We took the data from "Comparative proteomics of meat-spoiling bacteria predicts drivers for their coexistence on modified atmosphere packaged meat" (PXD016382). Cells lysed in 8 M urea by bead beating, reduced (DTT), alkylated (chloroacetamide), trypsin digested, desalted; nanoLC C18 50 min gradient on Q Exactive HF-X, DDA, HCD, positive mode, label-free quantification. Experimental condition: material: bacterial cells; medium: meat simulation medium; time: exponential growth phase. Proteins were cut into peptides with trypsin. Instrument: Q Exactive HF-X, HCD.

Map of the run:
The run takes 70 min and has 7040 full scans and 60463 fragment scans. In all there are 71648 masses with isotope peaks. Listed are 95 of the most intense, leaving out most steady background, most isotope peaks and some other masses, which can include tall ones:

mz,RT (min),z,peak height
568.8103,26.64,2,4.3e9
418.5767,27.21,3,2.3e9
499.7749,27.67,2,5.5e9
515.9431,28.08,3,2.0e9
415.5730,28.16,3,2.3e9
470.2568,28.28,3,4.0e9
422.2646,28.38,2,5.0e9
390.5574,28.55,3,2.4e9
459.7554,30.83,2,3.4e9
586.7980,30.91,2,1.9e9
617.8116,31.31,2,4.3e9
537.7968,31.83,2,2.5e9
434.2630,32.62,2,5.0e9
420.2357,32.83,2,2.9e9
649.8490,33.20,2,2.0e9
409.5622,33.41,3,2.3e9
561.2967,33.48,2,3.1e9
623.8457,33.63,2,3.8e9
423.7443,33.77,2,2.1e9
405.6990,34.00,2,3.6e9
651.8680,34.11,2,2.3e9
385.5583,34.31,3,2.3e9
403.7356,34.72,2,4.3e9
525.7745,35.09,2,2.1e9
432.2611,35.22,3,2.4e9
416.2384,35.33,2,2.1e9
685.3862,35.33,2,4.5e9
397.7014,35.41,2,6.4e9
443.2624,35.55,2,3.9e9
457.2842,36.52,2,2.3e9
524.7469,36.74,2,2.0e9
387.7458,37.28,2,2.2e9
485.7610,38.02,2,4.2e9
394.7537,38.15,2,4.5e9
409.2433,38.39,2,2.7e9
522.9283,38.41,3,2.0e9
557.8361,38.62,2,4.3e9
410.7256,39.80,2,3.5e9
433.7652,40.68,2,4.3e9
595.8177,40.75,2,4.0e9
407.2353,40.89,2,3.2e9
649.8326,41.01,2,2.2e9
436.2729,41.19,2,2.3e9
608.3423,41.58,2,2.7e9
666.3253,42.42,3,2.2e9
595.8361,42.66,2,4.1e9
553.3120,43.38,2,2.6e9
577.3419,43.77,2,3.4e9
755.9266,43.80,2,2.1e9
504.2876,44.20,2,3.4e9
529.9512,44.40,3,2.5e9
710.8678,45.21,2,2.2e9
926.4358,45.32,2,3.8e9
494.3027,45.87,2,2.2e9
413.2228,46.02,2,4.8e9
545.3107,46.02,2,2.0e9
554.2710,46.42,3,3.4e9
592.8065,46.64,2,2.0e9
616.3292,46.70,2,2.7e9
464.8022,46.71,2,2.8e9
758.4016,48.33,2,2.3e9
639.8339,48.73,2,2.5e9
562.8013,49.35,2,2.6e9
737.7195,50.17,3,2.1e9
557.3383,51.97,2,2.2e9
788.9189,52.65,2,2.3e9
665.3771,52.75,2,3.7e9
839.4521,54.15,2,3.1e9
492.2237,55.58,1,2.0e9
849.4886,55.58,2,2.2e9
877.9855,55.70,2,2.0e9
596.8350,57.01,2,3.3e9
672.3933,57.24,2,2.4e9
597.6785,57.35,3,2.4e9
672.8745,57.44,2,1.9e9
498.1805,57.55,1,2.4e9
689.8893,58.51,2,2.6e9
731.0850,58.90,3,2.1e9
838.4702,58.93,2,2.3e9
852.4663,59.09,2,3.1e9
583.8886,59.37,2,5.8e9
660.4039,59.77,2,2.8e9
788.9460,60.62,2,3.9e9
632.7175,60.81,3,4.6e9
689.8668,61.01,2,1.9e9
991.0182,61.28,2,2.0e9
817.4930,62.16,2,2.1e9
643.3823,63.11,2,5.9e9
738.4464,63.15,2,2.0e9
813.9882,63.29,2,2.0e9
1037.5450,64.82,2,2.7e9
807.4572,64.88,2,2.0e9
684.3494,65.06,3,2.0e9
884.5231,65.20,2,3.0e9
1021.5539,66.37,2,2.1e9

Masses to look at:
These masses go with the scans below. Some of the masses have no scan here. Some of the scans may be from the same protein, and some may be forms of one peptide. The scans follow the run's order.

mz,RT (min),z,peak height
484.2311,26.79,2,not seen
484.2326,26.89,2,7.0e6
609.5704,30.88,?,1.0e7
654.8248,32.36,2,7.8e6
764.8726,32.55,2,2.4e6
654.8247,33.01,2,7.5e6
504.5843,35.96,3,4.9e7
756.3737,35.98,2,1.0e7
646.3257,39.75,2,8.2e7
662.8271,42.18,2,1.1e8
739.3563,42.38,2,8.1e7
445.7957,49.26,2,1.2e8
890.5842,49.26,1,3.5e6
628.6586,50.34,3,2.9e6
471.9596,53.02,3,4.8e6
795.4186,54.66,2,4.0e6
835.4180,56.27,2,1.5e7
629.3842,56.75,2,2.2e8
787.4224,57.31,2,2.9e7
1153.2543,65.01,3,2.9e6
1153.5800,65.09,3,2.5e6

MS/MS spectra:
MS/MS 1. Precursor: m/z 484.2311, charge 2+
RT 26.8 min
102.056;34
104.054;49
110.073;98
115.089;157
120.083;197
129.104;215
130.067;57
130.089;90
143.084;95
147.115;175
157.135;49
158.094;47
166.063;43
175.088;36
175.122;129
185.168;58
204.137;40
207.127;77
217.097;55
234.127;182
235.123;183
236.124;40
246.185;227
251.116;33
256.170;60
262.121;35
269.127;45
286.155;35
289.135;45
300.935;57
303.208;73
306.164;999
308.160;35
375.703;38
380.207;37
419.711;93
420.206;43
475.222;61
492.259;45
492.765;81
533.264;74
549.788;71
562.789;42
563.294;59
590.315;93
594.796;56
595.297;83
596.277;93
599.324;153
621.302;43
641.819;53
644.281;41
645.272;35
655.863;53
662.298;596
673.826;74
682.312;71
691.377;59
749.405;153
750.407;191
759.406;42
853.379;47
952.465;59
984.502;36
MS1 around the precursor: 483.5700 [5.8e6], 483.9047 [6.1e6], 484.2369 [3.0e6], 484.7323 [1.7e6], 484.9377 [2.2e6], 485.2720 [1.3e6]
Peaks accounted for:
175.122 y(1) +R
306.164 y(2) +M
682.312 y(5) +FND
419.711 y(6)^2 +R
286.155 b(2) +ER
662.298 b(5) +FND
158.094 y(1)-17
289.135 y(2)-17
269.127 b(2)-17
645.272 b(5)-17
102.056 a(1)
475.222 p-18^2
104.054 immonium M
120.083 immonium F
Proposed peptide: ERFNDMR 0.95
Protein: Potassium-transporting ATPase ATP-binding subunit (kdpB, A0A2X0RXI4)

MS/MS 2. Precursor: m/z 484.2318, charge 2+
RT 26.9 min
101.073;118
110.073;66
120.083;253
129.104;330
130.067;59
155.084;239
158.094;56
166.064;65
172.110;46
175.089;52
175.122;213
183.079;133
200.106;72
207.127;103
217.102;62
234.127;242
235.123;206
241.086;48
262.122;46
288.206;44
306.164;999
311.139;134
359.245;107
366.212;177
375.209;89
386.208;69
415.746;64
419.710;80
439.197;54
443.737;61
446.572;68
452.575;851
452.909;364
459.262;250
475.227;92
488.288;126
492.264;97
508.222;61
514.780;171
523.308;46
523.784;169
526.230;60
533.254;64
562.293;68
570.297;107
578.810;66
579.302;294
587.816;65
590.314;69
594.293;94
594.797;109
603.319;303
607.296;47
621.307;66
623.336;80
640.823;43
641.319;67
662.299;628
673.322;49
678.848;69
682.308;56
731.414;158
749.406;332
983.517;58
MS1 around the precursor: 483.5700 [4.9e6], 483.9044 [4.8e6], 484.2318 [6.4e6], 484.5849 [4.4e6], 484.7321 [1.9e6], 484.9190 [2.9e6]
The same precursor as scan 1 and at about the same time. Shared peaks include scan 1's b(5), y(1), y(2), y(5) and y(6)^2.
Peaks accounted for:
175.122 y(1) +R
306.164 y(2) +M
682.308 y(5) +FND
419.710 y(6)^2 +R
662.299 b(5)
158.094 y(1)-17
475.227 p-18^2
533.254 int RFND
120.083 immonium F
Proposed peptide: ERFNDMR 0.85; alternatively anything else 0.15
Protein: Potassium-transporting ATPase ATP-binding subunit (kdpB, A0A2X0RXI4)

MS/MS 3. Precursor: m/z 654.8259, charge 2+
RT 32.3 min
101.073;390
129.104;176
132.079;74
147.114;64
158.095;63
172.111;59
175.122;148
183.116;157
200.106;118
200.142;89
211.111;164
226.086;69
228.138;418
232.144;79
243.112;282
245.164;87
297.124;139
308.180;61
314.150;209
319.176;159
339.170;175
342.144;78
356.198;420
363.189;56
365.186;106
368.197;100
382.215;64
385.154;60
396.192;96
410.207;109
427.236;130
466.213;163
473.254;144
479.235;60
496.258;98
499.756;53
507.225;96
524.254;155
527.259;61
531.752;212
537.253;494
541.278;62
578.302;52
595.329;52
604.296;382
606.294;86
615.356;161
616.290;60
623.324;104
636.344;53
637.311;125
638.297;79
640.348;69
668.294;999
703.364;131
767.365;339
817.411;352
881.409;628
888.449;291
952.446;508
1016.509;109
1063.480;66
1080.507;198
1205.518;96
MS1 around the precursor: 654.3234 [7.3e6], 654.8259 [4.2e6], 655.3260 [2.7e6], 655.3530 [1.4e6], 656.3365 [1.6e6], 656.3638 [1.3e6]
Peaks accounted for:
175.122 y(1) +R
232.144 y(2) +G
319.176 y(3) +S
466.213 y(4) +M[+15.9949]
537.253 y(5) +A
668.294 y(6) +M
767.365 y(7) +V
881.409 y(8) +N
952.446 y(9) +A
1080.507 y(10) +Q
228.138 b(2) +LN
356.198 b(3) +Q
427.236 b(4) +A
541.278 b(5) +N
640.348 b(6) +V
158.095 y(1)-17
473.254 y(5)-64
604.296 y(6)-64
703.364 y(7)-64
817.411 y(8)-64
888.449 y(9)-64
1016.509 y(10)-64
1063.480 y(10)-17
531.752 y(10)-18^2
211.111 b(2)-17
339.170 b(3)-17
410.207 b(4)-17
524.254 b(5)-17
623.324 b(6)-17
200.142 a(2)
172.111 int QA-28
200.106 int QA
243.112 int NQ
314.150 int NQA
101.073 immonium Q
Proposed peptide: LNQANVMAM[+15.9949]SGR picked at isotope +1 0.99
Protein: Potassium-transporting ATPase ATP-binding subunit (kdpB, A0A2X0RXI4)

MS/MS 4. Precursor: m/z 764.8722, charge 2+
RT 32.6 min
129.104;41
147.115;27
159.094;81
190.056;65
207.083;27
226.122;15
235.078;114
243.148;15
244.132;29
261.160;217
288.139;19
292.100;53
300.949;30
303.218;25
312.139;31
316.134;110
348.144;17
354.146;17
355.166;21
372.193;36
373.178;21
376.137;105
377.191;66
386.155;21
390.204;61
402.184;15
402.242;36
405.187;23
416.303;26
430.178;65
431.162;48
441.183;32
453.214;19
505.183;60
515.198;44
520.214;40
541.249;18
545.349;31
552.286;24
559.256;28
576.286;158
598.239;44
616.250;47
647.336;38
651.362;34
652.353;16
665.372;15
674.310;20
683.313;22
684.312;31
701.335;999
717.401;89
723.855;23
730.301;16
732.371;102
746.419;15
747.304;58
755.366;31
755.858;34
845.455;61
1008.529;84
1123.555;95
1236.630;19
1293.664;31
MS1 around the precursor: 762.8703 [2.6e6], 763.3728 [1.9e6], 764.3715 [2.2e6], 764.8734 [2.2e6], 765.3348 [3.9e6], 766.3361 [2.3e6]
Peaks accounted for:
147.115 y(1) +K
303.218 y(2) +R
416.303 y(3) +I
545.349 y(4) +E
717.401 y(6) +GD
845.455 y(7) +Q
1008.529 y(8) +Y
1123.555 y(9) +D
1236.630 y(10) +I
1293.664 y(11) +G
647.336 y(11)^2
235.078 b(2) +M[+15.9949]S
292.100 b(3) +G
405.187 b(4) +I
520.214 b(5) +D
129.104 y(1)-18
207.083 a(2)
377.191 a(4)
732.371 p-64^2
755.366 p-18^2
755.858 p-17^2
373.178 int SGID
Proposed peptide: M[+15.9949]SGIDYQGDEIRK picked at isotope +1 0.99
Protein: Potassium-transporting ATPase ATP-binding subunit (kdpB, A0A2X0RXI4)

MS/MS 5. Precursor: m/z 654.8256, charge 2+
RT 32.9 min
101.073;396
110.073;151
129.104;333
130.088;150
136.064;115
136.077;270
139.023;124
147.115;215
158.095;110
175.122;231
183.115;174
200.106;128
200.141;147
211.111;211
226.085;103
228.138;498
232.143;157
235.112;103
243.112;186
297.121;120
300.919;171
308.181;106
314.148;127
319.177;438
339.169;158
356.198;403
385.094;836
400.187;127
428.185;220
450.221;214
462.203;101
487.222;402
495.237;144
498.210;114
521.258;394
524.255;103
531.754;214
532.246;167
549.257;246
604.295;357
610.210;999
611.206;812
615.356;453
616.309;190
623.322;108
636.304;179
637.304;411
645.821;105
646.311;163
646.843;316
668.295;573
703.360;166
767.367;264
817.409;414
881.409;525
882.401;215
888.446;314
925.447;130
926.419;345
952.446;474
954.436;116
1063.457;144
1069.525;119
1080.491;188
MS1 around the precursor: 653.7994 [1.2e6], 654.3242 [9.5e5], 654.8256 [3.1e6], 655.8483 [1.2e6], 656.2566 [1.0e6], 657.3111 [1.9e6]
Peaks accounted for:
175.122 y(1) +R
232.143 y(2) +G
319.177 y(3) +S
450.221 y(4) +M
521.258 y(5) +A
668.295 y(6) +M[+15.9949]
767.367 y(7) +V
881.409 y(8) +N
952.446 y(9) +A
228.138 b(2) +LN
356.198 b(3) +Q
158.095 y(1)-17
604.295 y(6)-64
817.409 y(8)-64
888.446 y(9)-64
531.754 y(10)-18^2
532.246 y(10)-17^2
211.111 b(2)-17
339.169 b(3)-17
524.255 b(5)-17
623.322 b(6)-17
1069.525 b(11)-64
200.141 a(2)
314.148 int NQA
101.073 immonium Q
Proposed peptide: LNQANVM[+15.9949]AMSGR picked at isotope +1 0.99
Protein: Potassium-transporting ATPase ATP-binding subunit (kdpB, A0A2X0RXI4)

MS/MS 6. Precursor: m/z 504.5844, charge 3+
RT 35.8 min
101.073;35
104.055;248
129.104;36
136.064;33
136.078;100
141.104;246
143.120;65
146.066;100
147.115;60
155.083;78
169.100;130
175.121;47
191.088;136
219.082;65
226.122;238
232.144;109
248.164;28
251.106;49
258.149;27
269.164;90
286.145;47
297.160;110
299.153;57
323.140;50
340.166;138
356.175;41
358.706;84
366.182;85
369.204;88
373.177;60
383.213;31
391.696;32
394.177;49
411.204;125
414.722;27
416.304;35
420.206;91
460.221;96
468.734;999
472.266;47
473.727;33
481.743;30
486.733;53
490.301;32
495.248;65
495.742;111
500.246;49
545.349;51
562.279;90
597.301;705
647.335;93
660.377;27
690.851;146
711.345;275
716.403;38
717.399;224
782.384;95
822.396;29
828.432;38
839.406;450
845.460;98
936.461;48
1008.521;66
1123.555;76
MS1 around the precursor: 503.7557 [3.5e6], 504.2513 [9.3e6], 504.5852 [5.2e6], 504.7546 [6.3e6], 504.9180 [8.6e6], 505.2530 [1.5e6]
Peaks accounted for:
147.115 y(1) +K
416.304 y(3) +IR
545.349 y(4) +E
660.377 y(5) +D
717.399 y(6) +G
845.460 y(7) +Q
1008.521 y(8) +Y
1123.555 y(9) +D
562.279 y(9)^2
647.335 y(11)^2 +GI
690.851 y(12)^2 +S
219.082 b(2) +MS
129.104 y(1)-18
828.432 y(7)-17
414.722 y(7)-17^2
191.088 a(2)
258.149 int SGI
286.145 int GID
373.177 int SGID
101.073 immonium Q
104.055 immonium M
136.078 immonium Y
Proposed peptide: MSGIDYQGDEIRK 0.99
Protein: Potassium-transporting ATPase ATP-binding subunit (kdpB, A0A2X0RXI4)

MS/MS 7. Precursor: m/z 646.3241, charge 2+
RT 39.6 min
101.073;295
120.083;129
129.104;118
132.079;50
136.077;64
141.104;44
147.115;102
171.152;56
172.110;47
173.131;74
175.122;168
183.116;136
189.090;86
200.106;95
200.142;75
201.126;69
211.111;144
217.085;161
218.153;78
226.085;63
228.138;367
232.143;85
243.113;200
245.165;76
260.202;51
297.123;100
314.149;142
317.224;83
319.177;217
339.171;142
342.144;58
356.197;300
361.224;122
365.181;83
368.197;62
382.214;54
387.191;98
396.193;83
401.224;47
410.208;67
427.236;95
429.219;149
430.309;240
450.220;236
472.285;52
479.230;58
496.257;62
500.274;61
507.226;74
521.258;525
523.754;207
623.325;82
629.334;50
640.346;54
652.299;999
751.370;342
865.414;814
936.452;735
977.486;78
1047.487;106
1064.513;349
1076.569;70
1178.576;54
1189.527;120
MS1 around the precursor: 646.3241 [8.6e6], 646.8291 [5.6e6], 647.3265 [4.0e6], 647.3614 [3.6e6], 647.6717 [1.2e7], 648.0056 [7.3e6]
Peaks accounted for:
175.122 y(1) +R
232.143 y(2) +G
319.177 y(3) +S
450.220 y(4) +M
521.258 y(5) +A
652.299 y(6) +M
751.370 y(7) +V
865.414 y(8) +N
936.452 y(9) +A
1064.513 y(10) +Q
228.138 b(2) +LN
356.197 b(3) +Q
427.236 b(4) +A
640.346 b(6) +NV
1047.487 y(10)-17
523.754 y(10)-18^2
211.111 b(2)-17
339.171 b(3)-17
410.208 b(4)-17
623.325 b(6)-17
200.142 a(2)
172.110 int QA-28
200.106 int QA
243.113 int NQ
314.149 int NQA
101.073 immonium Q
Proposed peptide: LNQANVMAMSGR 0.99
Protein: Potassium-transporting ATPase ATP-binding subunit (kdpB, A0A2X0RXI4)

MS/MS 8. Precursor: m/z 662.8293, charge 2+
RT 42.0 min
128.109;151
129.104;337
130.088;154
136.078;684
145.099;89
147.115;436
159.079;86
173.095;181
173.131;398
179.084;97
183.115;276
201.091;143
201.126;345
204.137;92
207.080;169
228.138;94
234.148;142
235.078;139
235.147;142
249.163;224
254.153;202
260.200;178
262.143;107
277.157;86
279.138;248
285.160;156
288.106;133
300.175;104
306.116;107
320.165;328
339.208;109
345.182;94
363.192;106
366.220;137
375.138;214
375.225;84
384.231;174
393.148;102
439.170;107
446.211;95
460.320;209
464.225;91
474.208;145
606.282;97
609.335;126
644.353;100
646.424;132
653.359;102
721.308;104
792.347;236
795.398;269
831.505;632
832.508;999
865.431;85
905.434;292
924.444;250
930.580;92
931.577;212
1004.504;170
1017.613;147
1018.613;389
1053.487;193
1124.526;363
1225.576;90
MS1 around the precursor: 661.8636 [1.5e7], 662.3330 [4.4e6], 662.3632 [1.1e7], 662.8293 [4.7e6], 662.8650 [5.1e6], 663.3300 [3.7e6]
Peaks accounted for:
147.115 y(1) +K
262.143 y(2) +D
375.225 y(3) +L
609.335 y(5) +SF
795.398 y(7) +GE
924.444 y(8) +E
1053.487 y(9) +E
1124.526 y(10) +A
1225.576 y(11) +T
201.126 b(2) +VT
129.104 y(1)-18
130.088 y(1)-17
183.115 b(2)-18
254.153 b(3)-18
173.131 a(2)
Proposed peptide: VTAEEGESFLDK 0.99
Protein: Potassium-transporting ATPase ATP-binding subunit (kdpB, A0A2X0RXI4)

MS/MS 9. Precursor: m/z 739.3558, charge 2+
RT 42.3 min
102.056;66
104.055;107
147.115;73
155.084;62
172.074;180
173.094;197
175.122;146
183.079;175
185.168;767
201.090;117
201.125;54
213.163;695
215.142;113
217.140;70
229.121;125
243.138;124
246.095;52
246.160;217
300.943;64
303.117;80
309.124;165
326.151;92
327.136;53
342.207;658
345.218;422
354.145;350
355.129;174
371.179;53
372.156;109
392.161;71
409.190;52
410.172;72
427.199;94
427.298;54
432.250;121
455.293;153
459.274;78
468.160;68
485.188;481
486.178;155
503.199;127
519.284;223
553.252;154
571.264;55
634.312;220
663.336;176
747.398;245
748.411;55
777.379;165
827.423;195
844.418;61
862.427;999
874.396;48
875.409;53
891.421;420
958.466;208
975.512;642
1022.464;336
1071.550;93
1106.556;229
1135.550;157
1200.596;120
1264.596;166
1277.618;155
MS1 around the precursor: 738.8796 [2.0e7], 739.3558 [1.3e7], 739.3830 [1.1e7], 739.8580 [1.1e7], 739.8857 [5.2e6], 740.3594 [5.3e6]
Peaks accounted for:
147.115 y(1) +K
345.218 y(3) +PT
432.250 y(4) +S
519.284 y(5) +S
634.312 y(6) +D
747.398 y(7) +L
862.427 y(8) +D
975.512 y(9) +I
1106.556 y(10) +M
1277.618 y(12) +GN
201.090 b(2) +EA
372.156 b(4) +GN
503.199 b(5) +M
844.418 y(8)-18
183.079 b(2)-18
354.145 b(4)-18
355.129 b(4)-17
485.188 b(5)-18
102.056 a(1)
173.094 a(2)
172.074 int GN
201.125 int ID-28
229.121 int ID
246.095 int NM
303.117 int GNM
104.055 immonium M
Proposed peptide: EAGNMIDLDSSPTK 0.99
Protein: Potassium-transporting ATPase ATP-binding subunit (kdpB, A0A2X0RXI4)
Probably mixed in: LVELMNNGM[+15.9949]NVAR [z=2] - y(1) 175.122, b(2) 213.163, y(2) 246.160, b(3) 342.207, b(4) 455.293, y(4) 459.274, y(6) 663.336, y(7) 777.379, y(8) 891.421, y(9) 1022.464, y(10) 1135.550, y(11) 1264.596

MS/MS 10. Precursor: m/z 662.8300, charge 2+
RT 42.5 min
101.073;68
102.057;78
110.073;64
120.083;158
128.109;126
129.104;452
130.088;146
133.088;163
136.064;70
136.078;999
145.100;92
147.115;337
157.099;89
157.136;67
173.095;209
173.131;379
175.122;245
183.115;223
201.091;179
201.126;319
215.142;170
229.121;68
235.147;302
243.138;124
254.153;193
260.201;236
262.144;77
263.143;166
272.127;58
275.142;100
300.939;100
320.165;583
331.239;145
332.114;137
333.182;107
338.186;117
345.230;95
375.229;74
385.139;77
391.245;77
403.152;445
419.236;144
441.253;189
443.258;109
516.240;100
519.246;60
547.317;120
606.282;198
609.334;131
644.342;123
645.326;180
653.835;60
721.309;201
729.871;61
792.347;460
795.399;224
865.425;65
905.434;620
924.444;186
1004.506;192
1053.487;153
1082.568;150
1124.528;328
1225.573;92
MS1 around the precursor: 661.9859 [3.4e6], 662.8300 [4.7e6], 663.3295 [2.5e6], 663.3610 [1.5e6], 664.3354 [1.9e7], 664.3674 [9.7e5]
The same precursor as scan 8 and at about the same time. Shared peaks include scan 8's y(2), y(3), y(5), y(7), y(8), y(9), y(10) and y(11).
Peaks accounted for:
147.115 y(1) +K
262.144 y(2) +D
375.229 y(3) +L
609.334 y(5) +SF
795.399 y(7) +GE
924.444 y(8) +E
1053.487 y(9) +E
1124.528 y(10) +A
1225.573 y(11) +T
201.126 b(2) +VT
129.104 y(1)-18
130.088 y(1)-17
183.115 b(2)-18
254.153 b(3)-18
173.131 a(2)
403.152 int EGES
102.057 immonium E
120.083 immonium F
Proposed peptide: VTAEEGESFLDK 0.99
Protein: Potassium-transporting ATPase ATP-binding subunit (kdpB, A0A2X0RXI4)

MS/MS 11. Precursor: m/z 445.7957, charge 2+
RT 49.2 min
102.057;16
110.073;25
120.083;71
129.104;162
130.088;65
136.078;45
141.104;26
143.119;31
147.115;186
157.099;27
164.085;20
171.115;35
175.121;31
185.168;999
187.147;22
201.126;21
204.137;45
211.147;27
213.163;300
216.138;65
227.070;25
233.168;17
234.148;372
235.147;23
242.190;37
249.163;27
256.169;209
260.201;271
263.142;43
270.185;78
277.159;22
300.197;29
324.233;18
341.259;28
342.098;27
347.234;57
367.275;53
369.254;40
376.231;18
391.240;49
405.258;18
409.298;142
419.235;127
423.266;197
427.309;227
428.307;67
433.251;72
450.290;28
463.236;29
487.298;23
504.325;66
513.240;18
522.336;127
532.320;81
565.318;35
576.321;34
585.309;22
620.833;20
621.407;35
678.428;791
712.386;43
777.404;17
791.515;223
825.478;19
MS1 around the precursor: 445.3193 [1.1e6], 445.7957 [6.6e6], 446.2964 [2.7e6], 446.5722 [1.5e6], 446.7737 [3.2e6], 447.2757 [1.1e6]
Peaks accounted for:
147.115 y(1) +K
260.201 y(2) +L
423.266 y(3) +Y
522.336 y(4) +V
621.407 y(5) +V
678.428 y(6) +G
791.515 y(7) +L
213.163 b(2) +VL
270.185 b(3) +G
369.254 b(4) +V
129.104 y(1)-18
130.088 y(1)-17
405.258 y(3)-18
504.325 y(4)-18
185.168 a(2)
242.190 a(3)
341.259 a(4)
143.119 int LG-28
157.099 int GV
171.115 int LG
235.147 int VY-28
249.163 int YL-28
256.169 int GVV
263.142 int VY
277.159 int YL
376.231 int VYL
419.235 int GVVY
136.078 immonium Y
Proposed peptide: VLGVVYLK 0.99
Protein: Potassium-transporting ATPase ATP-binding subunit (kdpB, A0A2X0RXI4)

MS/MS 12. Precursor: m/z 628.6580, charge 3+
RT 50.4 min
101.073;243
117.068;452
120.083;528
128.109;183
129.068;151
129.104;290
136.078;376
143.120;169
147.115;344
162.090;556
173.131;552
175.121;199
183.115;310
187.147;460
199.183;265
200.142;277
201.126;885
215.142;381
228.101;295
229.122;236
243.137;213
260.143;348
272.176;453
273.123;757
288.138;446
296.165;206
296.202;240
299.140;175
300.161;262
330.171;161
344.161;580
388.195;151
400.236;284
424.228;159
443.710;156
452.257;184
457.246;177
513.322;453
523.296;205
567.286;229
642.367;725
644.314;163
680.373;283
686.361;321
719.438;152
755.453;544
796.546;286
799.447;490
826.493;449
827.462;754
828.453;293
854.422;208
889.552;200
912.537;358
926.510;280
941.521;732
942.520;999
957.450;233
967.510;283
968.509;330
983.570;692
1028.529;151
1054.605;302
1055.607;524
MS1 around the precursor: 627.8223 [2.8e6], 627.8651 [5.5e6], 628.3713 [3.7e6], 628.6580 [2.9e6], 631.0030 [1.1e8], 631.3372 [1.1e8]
Peaks accounted for:
147.115 y(1) +K
452.257 y(4) +FSA
567.286 y(5) +D
680.373 y(6) +I
926.510 y(8) +VF
644.314 b(6)
443.710 b(8)^2 +NQ
957.450 b(9) +A
129.104 y(1)-18
200.142 y(2)-18
201.126 y(2)-17
101.073 immonium Q
120.083 immonium F
Proposed peptide: GRDLSDNQAVFIDFSAK picked at isotope +1 0.90
Protein: Potassium-transporting ATPase ATP-binding subunit (kdpB, A0A2X0RXI4)

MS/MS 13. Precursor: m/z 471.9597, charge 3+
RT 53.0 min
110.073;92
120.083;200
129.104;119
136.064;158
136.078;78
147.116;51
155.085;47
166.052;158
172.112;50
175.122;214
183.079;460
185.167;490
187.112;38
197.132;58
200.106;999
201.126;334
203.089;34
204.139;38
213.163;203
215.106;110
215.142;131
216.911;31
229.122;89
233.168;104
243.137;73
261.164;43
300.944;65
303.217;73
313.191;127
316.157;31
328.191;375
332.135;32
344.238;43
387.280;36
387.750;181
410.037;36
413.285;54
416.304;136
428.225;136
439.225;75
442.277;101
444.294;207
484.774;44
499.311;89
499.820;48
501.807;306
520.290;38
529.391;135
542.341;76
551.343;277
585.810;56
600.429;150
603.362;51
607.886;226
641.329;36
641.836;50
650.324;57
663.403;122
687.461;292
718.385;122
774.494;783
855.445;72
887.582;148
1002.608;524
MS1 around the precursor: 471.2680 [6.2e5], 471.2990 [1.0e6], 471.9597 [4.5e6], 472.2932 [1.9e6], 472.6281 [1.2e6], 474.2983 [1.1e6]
Peaks accounted for:
175.122 y(1) +R
303.217 y(2) +K
416.304 y(3) +L
529.391 y(4) +L
600.429 y(5) +A
687.461 y(6) +S
344.238 y(6)^2
774.494 y(7) +S
387.750 y(7)^2
887.582 y(8) +I
444.294 y(8)^2
1002.608 y(9) +D
501.807 y(9)^2
551.343 y(10)^2 +V
607.886 y(11)^2 +L
200.106 b(2) +AQ
313.191 b(3) +L
542.341 y(10)-18^2
663.403 y(12)-17^2
183.079 b(2)-17
172.112 a(2)
185.167 int LV-28
187.112 int VD-28
201.126 int IS
213.163 int LV
215.106 int VD
229.122 int DI
316.157 int DIS
328.191 int LVD
Proposed peptide: AQLVDISSALLKR 0.99
Protein: Potassium-transporting ATPase ATP-binding subunit (kdpB, A0A2X0RXI4)

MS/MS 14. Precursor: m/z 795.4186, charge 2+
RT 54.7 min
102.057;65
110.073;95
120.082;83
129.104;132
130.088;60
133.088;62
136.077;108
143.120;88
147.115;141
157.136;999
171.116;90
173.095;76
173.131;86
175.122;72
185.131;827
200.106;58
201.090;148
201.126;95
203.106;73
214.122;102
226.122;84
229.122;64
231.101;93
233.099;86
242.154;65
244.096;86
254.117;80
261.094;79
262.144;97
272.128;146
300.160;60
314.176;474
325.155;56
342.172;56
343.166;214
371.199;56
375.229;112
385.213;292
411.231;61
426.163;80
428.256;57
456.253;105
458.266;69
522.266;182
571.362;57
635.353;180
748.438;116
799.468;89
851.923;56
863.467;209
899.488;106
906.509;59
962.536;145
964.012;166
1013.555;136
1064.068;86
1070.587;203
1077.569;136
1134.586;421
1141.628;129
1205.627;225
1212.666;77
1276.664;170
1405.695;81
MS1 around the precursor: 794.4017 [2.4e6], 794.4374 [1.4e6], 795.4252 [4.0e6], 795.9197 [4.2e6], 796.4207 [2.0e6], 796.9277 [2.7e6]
Peaks accounted for:
147.115 y(1) +K
262.144 y(2) +D
375.229 y(3) +L
522.266 y(4) +M[+15.9949]
635.353 y(5) +L
748.438 y(6) +I
863.467 y(7) +D
962.536 y(8) +V
1077.569 y(9) +D
1134.586 y(10) +G
1205.627 y(11) +A
1276.664 y(12) +A
185.131 b(2) +AI
314.176 b(3) +E
385.213 b(4) +A
456.253 b(5) +A
129.104 y(1)-18
130.088 y(1)-17
458.266 y(4)-64
799.468 y(7)-64
1070.587 y(10)-64
1141.628 y(11)-64
1212.666 y(12)-64
157.136 a(2)
428.256 a(5)
173.095 int EA-28
200.106 int AAG
201.090 int EA
201.126 int DI-28
229.122 int DI
244.096 int AGD
254.117 int EAA-18
272.128 int EAA
343.166 int AGDV
102.057 immonium E
Proposed peptide: AIEAAGDVDILM[+15.9949]LDK 0.99
Protein: Potassium-transporting ATPase ATP-binding subunit (kdpB, A0A2X0RXI4)

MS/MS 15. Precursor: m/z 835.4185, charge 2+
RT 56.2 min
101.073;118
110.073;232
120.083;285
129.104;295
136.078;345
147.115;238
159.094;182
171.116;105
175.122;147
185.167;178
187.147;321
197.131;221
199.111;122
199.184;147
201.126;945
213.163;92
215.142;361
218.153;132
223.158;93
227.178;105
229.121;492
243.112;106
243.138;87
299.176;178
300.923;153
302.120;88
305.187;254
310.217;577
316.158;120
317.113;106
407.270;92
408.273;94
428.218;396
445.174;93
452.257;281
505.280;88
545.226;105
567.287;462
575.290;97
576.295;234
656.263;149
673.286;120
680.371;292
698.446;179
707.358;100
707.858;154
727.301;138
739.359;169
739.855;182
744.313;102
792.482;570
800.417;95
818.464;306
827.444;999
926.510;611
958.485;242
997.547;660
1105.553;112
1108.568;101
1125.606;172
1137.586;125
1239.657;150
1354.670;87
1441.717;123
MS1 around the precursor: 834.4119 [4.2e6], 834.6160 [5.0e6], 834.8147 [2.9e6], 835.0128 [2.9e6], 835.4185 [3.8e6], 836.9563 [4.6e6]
Peaks accounted for:
147.115 y(1) +K
218.153 y(2) +A
305.187 y(3) +S
452.257 y(4) +F
567.287 y(5) +D
680.371 y(6) +I
827.444 y(7) +F
926.510 y(8) +V
997.547 y(9) +A
1125.606 y(10) +Q
1239.657 y(11) +N
1354.670 y(12) +D
1441.717 y(13) +S
229.121 b(2) +DL
316.158 b(3) +S
545.226 b(5) +DN
673.286 b(6) +Q
129.104 y(1)-18
656.263 b(6)-17
727.301 b(7)-17
201.126 a(2)
171.116 int AV
243.112 int NQ
299.176 int QAV
317.113 int SDN
445.174 int SDNQ
101.073 immonium Q
120.083 immonium F
Proposed peptide: DLSDNQAVFIDFSAK 0.99
Protein: Potassium-transporting ATPase ATP-binding subunit (kdpB, A0A2X0RXI4)

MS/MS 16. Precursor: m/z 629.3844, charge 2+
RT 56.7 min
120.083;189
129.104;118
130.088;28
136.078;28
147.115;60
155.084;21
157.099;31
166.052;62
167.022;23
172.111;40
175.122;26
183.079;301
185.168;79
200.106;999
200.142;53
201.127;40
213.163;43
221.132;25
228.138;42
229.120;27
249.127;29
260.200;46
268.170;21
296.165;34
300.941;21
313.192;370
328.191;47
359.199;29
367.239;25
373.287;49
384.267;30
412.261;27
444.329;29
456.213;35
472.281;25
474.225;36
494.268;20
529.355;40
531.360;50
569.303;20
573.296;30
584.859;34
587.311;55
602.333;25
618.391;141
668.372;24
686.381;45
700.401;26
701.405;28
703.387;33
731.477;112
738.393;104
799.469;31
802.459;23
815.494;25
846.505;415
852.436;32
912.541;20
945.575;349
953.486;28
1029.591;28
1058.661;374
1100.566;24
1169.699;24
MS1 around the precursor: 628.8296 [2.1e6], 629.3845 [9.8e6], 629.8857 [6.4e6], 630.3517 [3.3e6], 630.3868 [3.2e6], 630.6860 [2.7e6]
Against scan 13, this peptide measures about 156.10 Da lighter. Recurring here: scan 13's b(2) and b(3). Shifted by that mass: scan 13's y(2) to 147.115 (y(1) here), y(3) to 260.200 (y(2) here), y(4) to 373.287 (y(3) here), y(5) to 444.329 (y(4) here), y(6) to 531.360 (y(5) here).
Peaks accounted for:
147.115 y(1) +K
260.200 y(2) +L
373.287 y(3) +L
444.329 y(4) +A
531.360 y(5) +S
618.391 y(6) +S
731.477 y(7) +I
846.505 y(8) +D
945.575 y(9) +V
1058.661 y(10) +L
200.106 b(2) +AQ
313.192 b(3) +L
412.261 b(4) +V
129.104 y(1)-18
130.088 y(1)-17
1169.699 y(11)-17
584.859 y(11)-18^2
183.079 b(2)-17
296.165 b(3)-17
172.111 a(2)
384.267 a(4)
185.168 int LV-28
201.127 int IS
213.163 int LV
229.120 int DI
328.191 int LVD
359.199 int ISSA
Proposed peptide: AQLVDISSALLK 0.99
Protein: Potassium-transporting ATPase ATP-binding subunit (kdpB, A0A2X0RXI4)

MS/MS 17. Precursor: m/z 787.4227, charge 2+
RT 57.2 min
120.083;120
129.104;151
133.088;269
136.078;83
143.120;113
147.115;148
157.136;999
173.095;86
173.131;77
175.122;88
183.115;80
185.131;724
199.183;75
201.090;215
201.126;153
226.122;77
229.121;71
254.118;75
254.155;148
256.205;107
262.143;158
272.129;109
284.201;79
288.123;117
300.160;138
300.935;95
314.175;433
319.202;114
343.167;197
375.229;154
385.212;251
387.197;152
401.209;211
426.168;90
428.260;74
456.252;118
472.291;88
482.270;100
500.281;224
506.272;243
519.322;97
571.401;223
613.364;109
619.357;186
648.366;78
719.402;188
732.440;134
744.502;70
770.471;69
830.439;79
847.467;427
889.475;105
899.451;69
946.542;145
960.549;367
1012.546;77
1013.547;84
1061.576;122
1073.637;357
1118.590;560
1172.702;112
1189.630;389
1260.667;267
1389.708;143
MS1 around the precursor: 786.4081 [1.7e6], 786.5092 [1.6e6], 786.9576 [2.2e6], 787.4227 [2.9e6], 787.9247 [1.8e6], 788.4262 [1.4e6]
Against scan 14, this peptide measures about 15.99 Da lighter. Recurring here: that scan's b(2), b(3), b(4), b(5), y(1), y(2) and y(3). Shifted by that mass: that scan's y(4) to 506.272, y(5) to 619.357, y(6) to 732.440, y(7) to 847.467, y(8) to 946.542.
Peaks accounted for:
147.115 y(1) +K
262.143 y(2) +D
375.229 y(3) +L
506.272 y(4) +M
619.357 y(5) +L
732.440 y(6) +I
847.467 y(7) +D
946.542 y(8) +V
1061.576 y(9) +D
1118.590 y(10) +G
1189.630 y(11) +A
1260.667 y(12) +A
1389.708 y(13) +E
185.131 b(2) +AI
314.175 b(3) +E
385.212 b(4) +A
456.252 b(5) +A
129.104 y(1)-18
830.439 y(7)-17
157.136 a(2)
173.095 int EA-28
201.090 int EA
229.121 int DI
254.118 int EAA-18
272.129 int EAA
343.167 int AGDV
Proposed peptide: AIEAAGDVDILMLDK 0.99
Protein: Potassium-transporting ATPase ATP-binding subunit (kdpB, A0A2X0RXI4)
Probably mixed in: LSAEVILQAESIATK [z=2] - b(2) 201.126, y(3) 319.202, b(4) 401.209, b(5) 500.281, y(5) 519.322, b(6) 613.364, y(6) 648.366, y(7) 719.402, y(9) 960.549, y(10) 1073.637, y(11) 1172.702

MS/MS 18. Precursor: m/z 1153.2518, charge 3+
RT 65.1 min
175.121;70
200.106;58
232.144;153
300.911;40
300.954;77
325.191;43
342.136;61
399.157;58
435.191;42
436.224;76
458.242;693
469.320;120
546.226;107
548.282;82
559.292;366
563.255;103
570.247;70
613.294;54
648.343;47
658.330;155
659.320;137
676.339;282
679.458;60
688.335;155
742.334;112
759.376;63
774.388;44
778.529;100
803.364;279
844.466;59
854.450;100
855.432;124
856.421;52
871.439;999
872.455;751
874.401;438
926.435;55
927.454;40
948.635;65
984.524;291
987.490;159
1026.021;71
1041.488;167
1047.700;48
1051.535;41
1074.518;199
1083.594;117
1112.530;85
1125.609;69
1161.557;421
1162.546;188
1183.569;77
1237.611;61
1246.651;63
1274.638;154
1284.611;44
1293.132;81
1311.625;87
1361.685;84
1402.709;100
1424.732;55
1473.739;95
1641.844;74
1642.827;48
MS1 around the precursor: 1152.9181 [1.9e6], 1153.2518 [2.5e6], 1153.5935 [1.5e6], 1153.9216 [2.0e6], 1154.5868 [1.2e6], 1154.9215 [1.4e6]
Peaks accounted for:
175.121 y(1) +R
232.144 y(2) +G
458.242 y(4) +PE
559.292 y(5) +T
688.335 y(6) +E
803.364 y(7) +D
874.401 y(8) +A
987.490 y(9) +L
1074.518 y(10) +S
1161.557 y(11) +S
1274.638 y(12) +L
1402.709 y(13) +Q
1473.739 y(14) +A
1293.132 y(25)^2
200.106 b(2) +QA
563.255 b(5) +SEF
676.339 b(6) +L
872.455 b(8) +PV
1125.609 b(11) +PGV
1284.611 y(25)-17^2
399.157 b(4)-17
546.226 b(5)-17
658.330 b(6)-18
854.450 b(8)-18
855.432 b(8)-17
648.343 a(6)
844.466 a(8)
435.191 int ASEF
613.294 int PGVTEE
Proposed peptide: QASEFLPVPGVTEEELADAAQLSSLADETPEGR picked at isotope +1 0.99
Protein: Potassium-transporting ATPase ATP-binding subunit (kdpB, A0A2X0RXI4)

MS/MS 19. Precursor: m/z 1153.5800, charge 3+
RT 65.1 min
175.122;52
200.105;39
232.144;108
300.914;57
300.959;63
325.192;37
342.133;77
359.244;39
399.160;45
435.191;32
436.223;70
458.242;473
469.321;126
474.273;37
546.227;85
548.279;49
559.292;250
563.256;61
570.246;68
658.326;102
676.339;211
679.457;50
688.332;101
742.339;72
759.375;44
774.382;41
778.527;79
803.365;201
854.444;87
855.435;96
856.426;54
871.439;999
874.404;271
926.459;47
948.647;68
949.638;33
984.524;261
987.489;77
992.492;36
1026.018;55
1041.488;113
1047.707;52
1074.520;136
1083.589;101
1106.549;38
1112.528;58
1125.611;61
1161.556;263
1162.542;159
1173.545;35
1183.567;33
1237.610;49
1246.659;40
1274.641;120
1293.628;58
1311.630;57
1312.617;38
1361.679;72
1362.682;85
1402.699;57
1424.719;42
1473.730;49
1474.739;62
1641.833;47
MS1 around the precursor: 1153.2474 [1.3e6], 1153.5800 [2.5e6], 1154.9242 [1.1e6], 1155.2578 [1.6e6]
Peaks accounted for:
175.122 y(1) +R
232.144 y(2) +G
458.242 y(4) +PE
559.292 y(5) +T
688.332 y(6) +E
803.365 y(7) +D
874.404 y(8) +A
987.489 y(9) +L
1074.520 y(10) +S
1161.556 y(11) +S
1274.641 y(12) +L
1402.699 y(13) +Q
1473.730 y(14) +A
200.105 b(2) +QA
563.256 b(5) +SEF
676.339 b(6) +L
1125.611 b(11)
399.160 b(4)-17
546.227 b(5)-17
658.326 b(6)-18
855.435 b(8)-17
435.191 int ASEF
1474.739 y(14) isotope
Proposed peptide: QASEFLPVPGVTEEELADAAQLSSLADETPEGR picked at isotope +2 0.98
Protein: Potassium-transporting ATPase ATP-binding subunit (kdpB, A0A2X0RXI4)

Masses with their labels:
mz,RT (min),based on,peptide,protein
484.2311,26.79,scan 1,ERFNDMR,kdpB
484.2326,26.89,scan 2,ERFNDMR,kdpB
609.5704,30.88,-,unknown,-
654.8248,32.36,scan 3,LNQANVMAM[+15.9949]SGR picked at isotope +1,kdpB
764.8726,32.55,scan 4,M[+15.9949]SGIDYQGDEIRK picked at isotope +1,kdpB
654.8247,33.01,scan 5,LNQANVM[+15.9949]AMSGR picked at isotope +1,kdpB
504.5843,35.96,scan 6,MSGIDYQGDEIRK,kdpB
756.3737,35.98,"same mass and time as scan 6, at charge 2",MSGIDYQGDEIRK,kdpB
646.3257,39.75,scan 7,LNQANVMAMSGR,kdpB
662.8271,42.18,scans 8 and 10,VTAEEGESFLDK,kdpB
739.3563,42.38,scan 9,EAGNMIDLDSSPTK,kdpB
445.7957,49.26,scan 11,VLGVVYLK,kdpB
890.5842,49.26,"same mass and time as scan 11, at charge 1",VLGVVYLK,kdpB
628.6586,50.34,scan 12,GRDLSDNQAVFIDFSAK picked at isotope +1,kdpB
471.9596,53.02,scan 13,AQLVDISSALLKR,kdpB
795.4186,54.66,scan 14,AIEAAGDVDILM[+15.9949]LDK,kdpB
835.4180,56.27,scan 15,DLSDNQAVFIDFSAK,kdpB
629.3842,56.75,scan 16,AQLVDISSALLK,kdpB
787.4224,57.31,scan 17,AIEAAGDVDILMLDK,kdpB
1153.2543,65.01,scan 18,QASEFLPVPGVTEEELADAAQLSSLADETPEGR picked at isotope +1,kdpB
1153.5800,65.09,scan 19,QASEFLPVPGVTEEELADAAQLSSLADETPEGR picked at isotope +2,kdpB

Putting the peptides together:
- Scans 1, 2, 3, 4, 5, 6, 7, 8, 9, 10, 11, 12, 13, 14, 15, 16, 17, 18 and 19: 12 peptides of Potassium-transporting ATPase ATP-binding subunit (kdpB, A0A2X0RXI4). These scans cover residues 111-123, 186-197, 283-309, 319-351, 365-381, 384-396, 440-447, 456-462 and 545-558 of its 683 residues.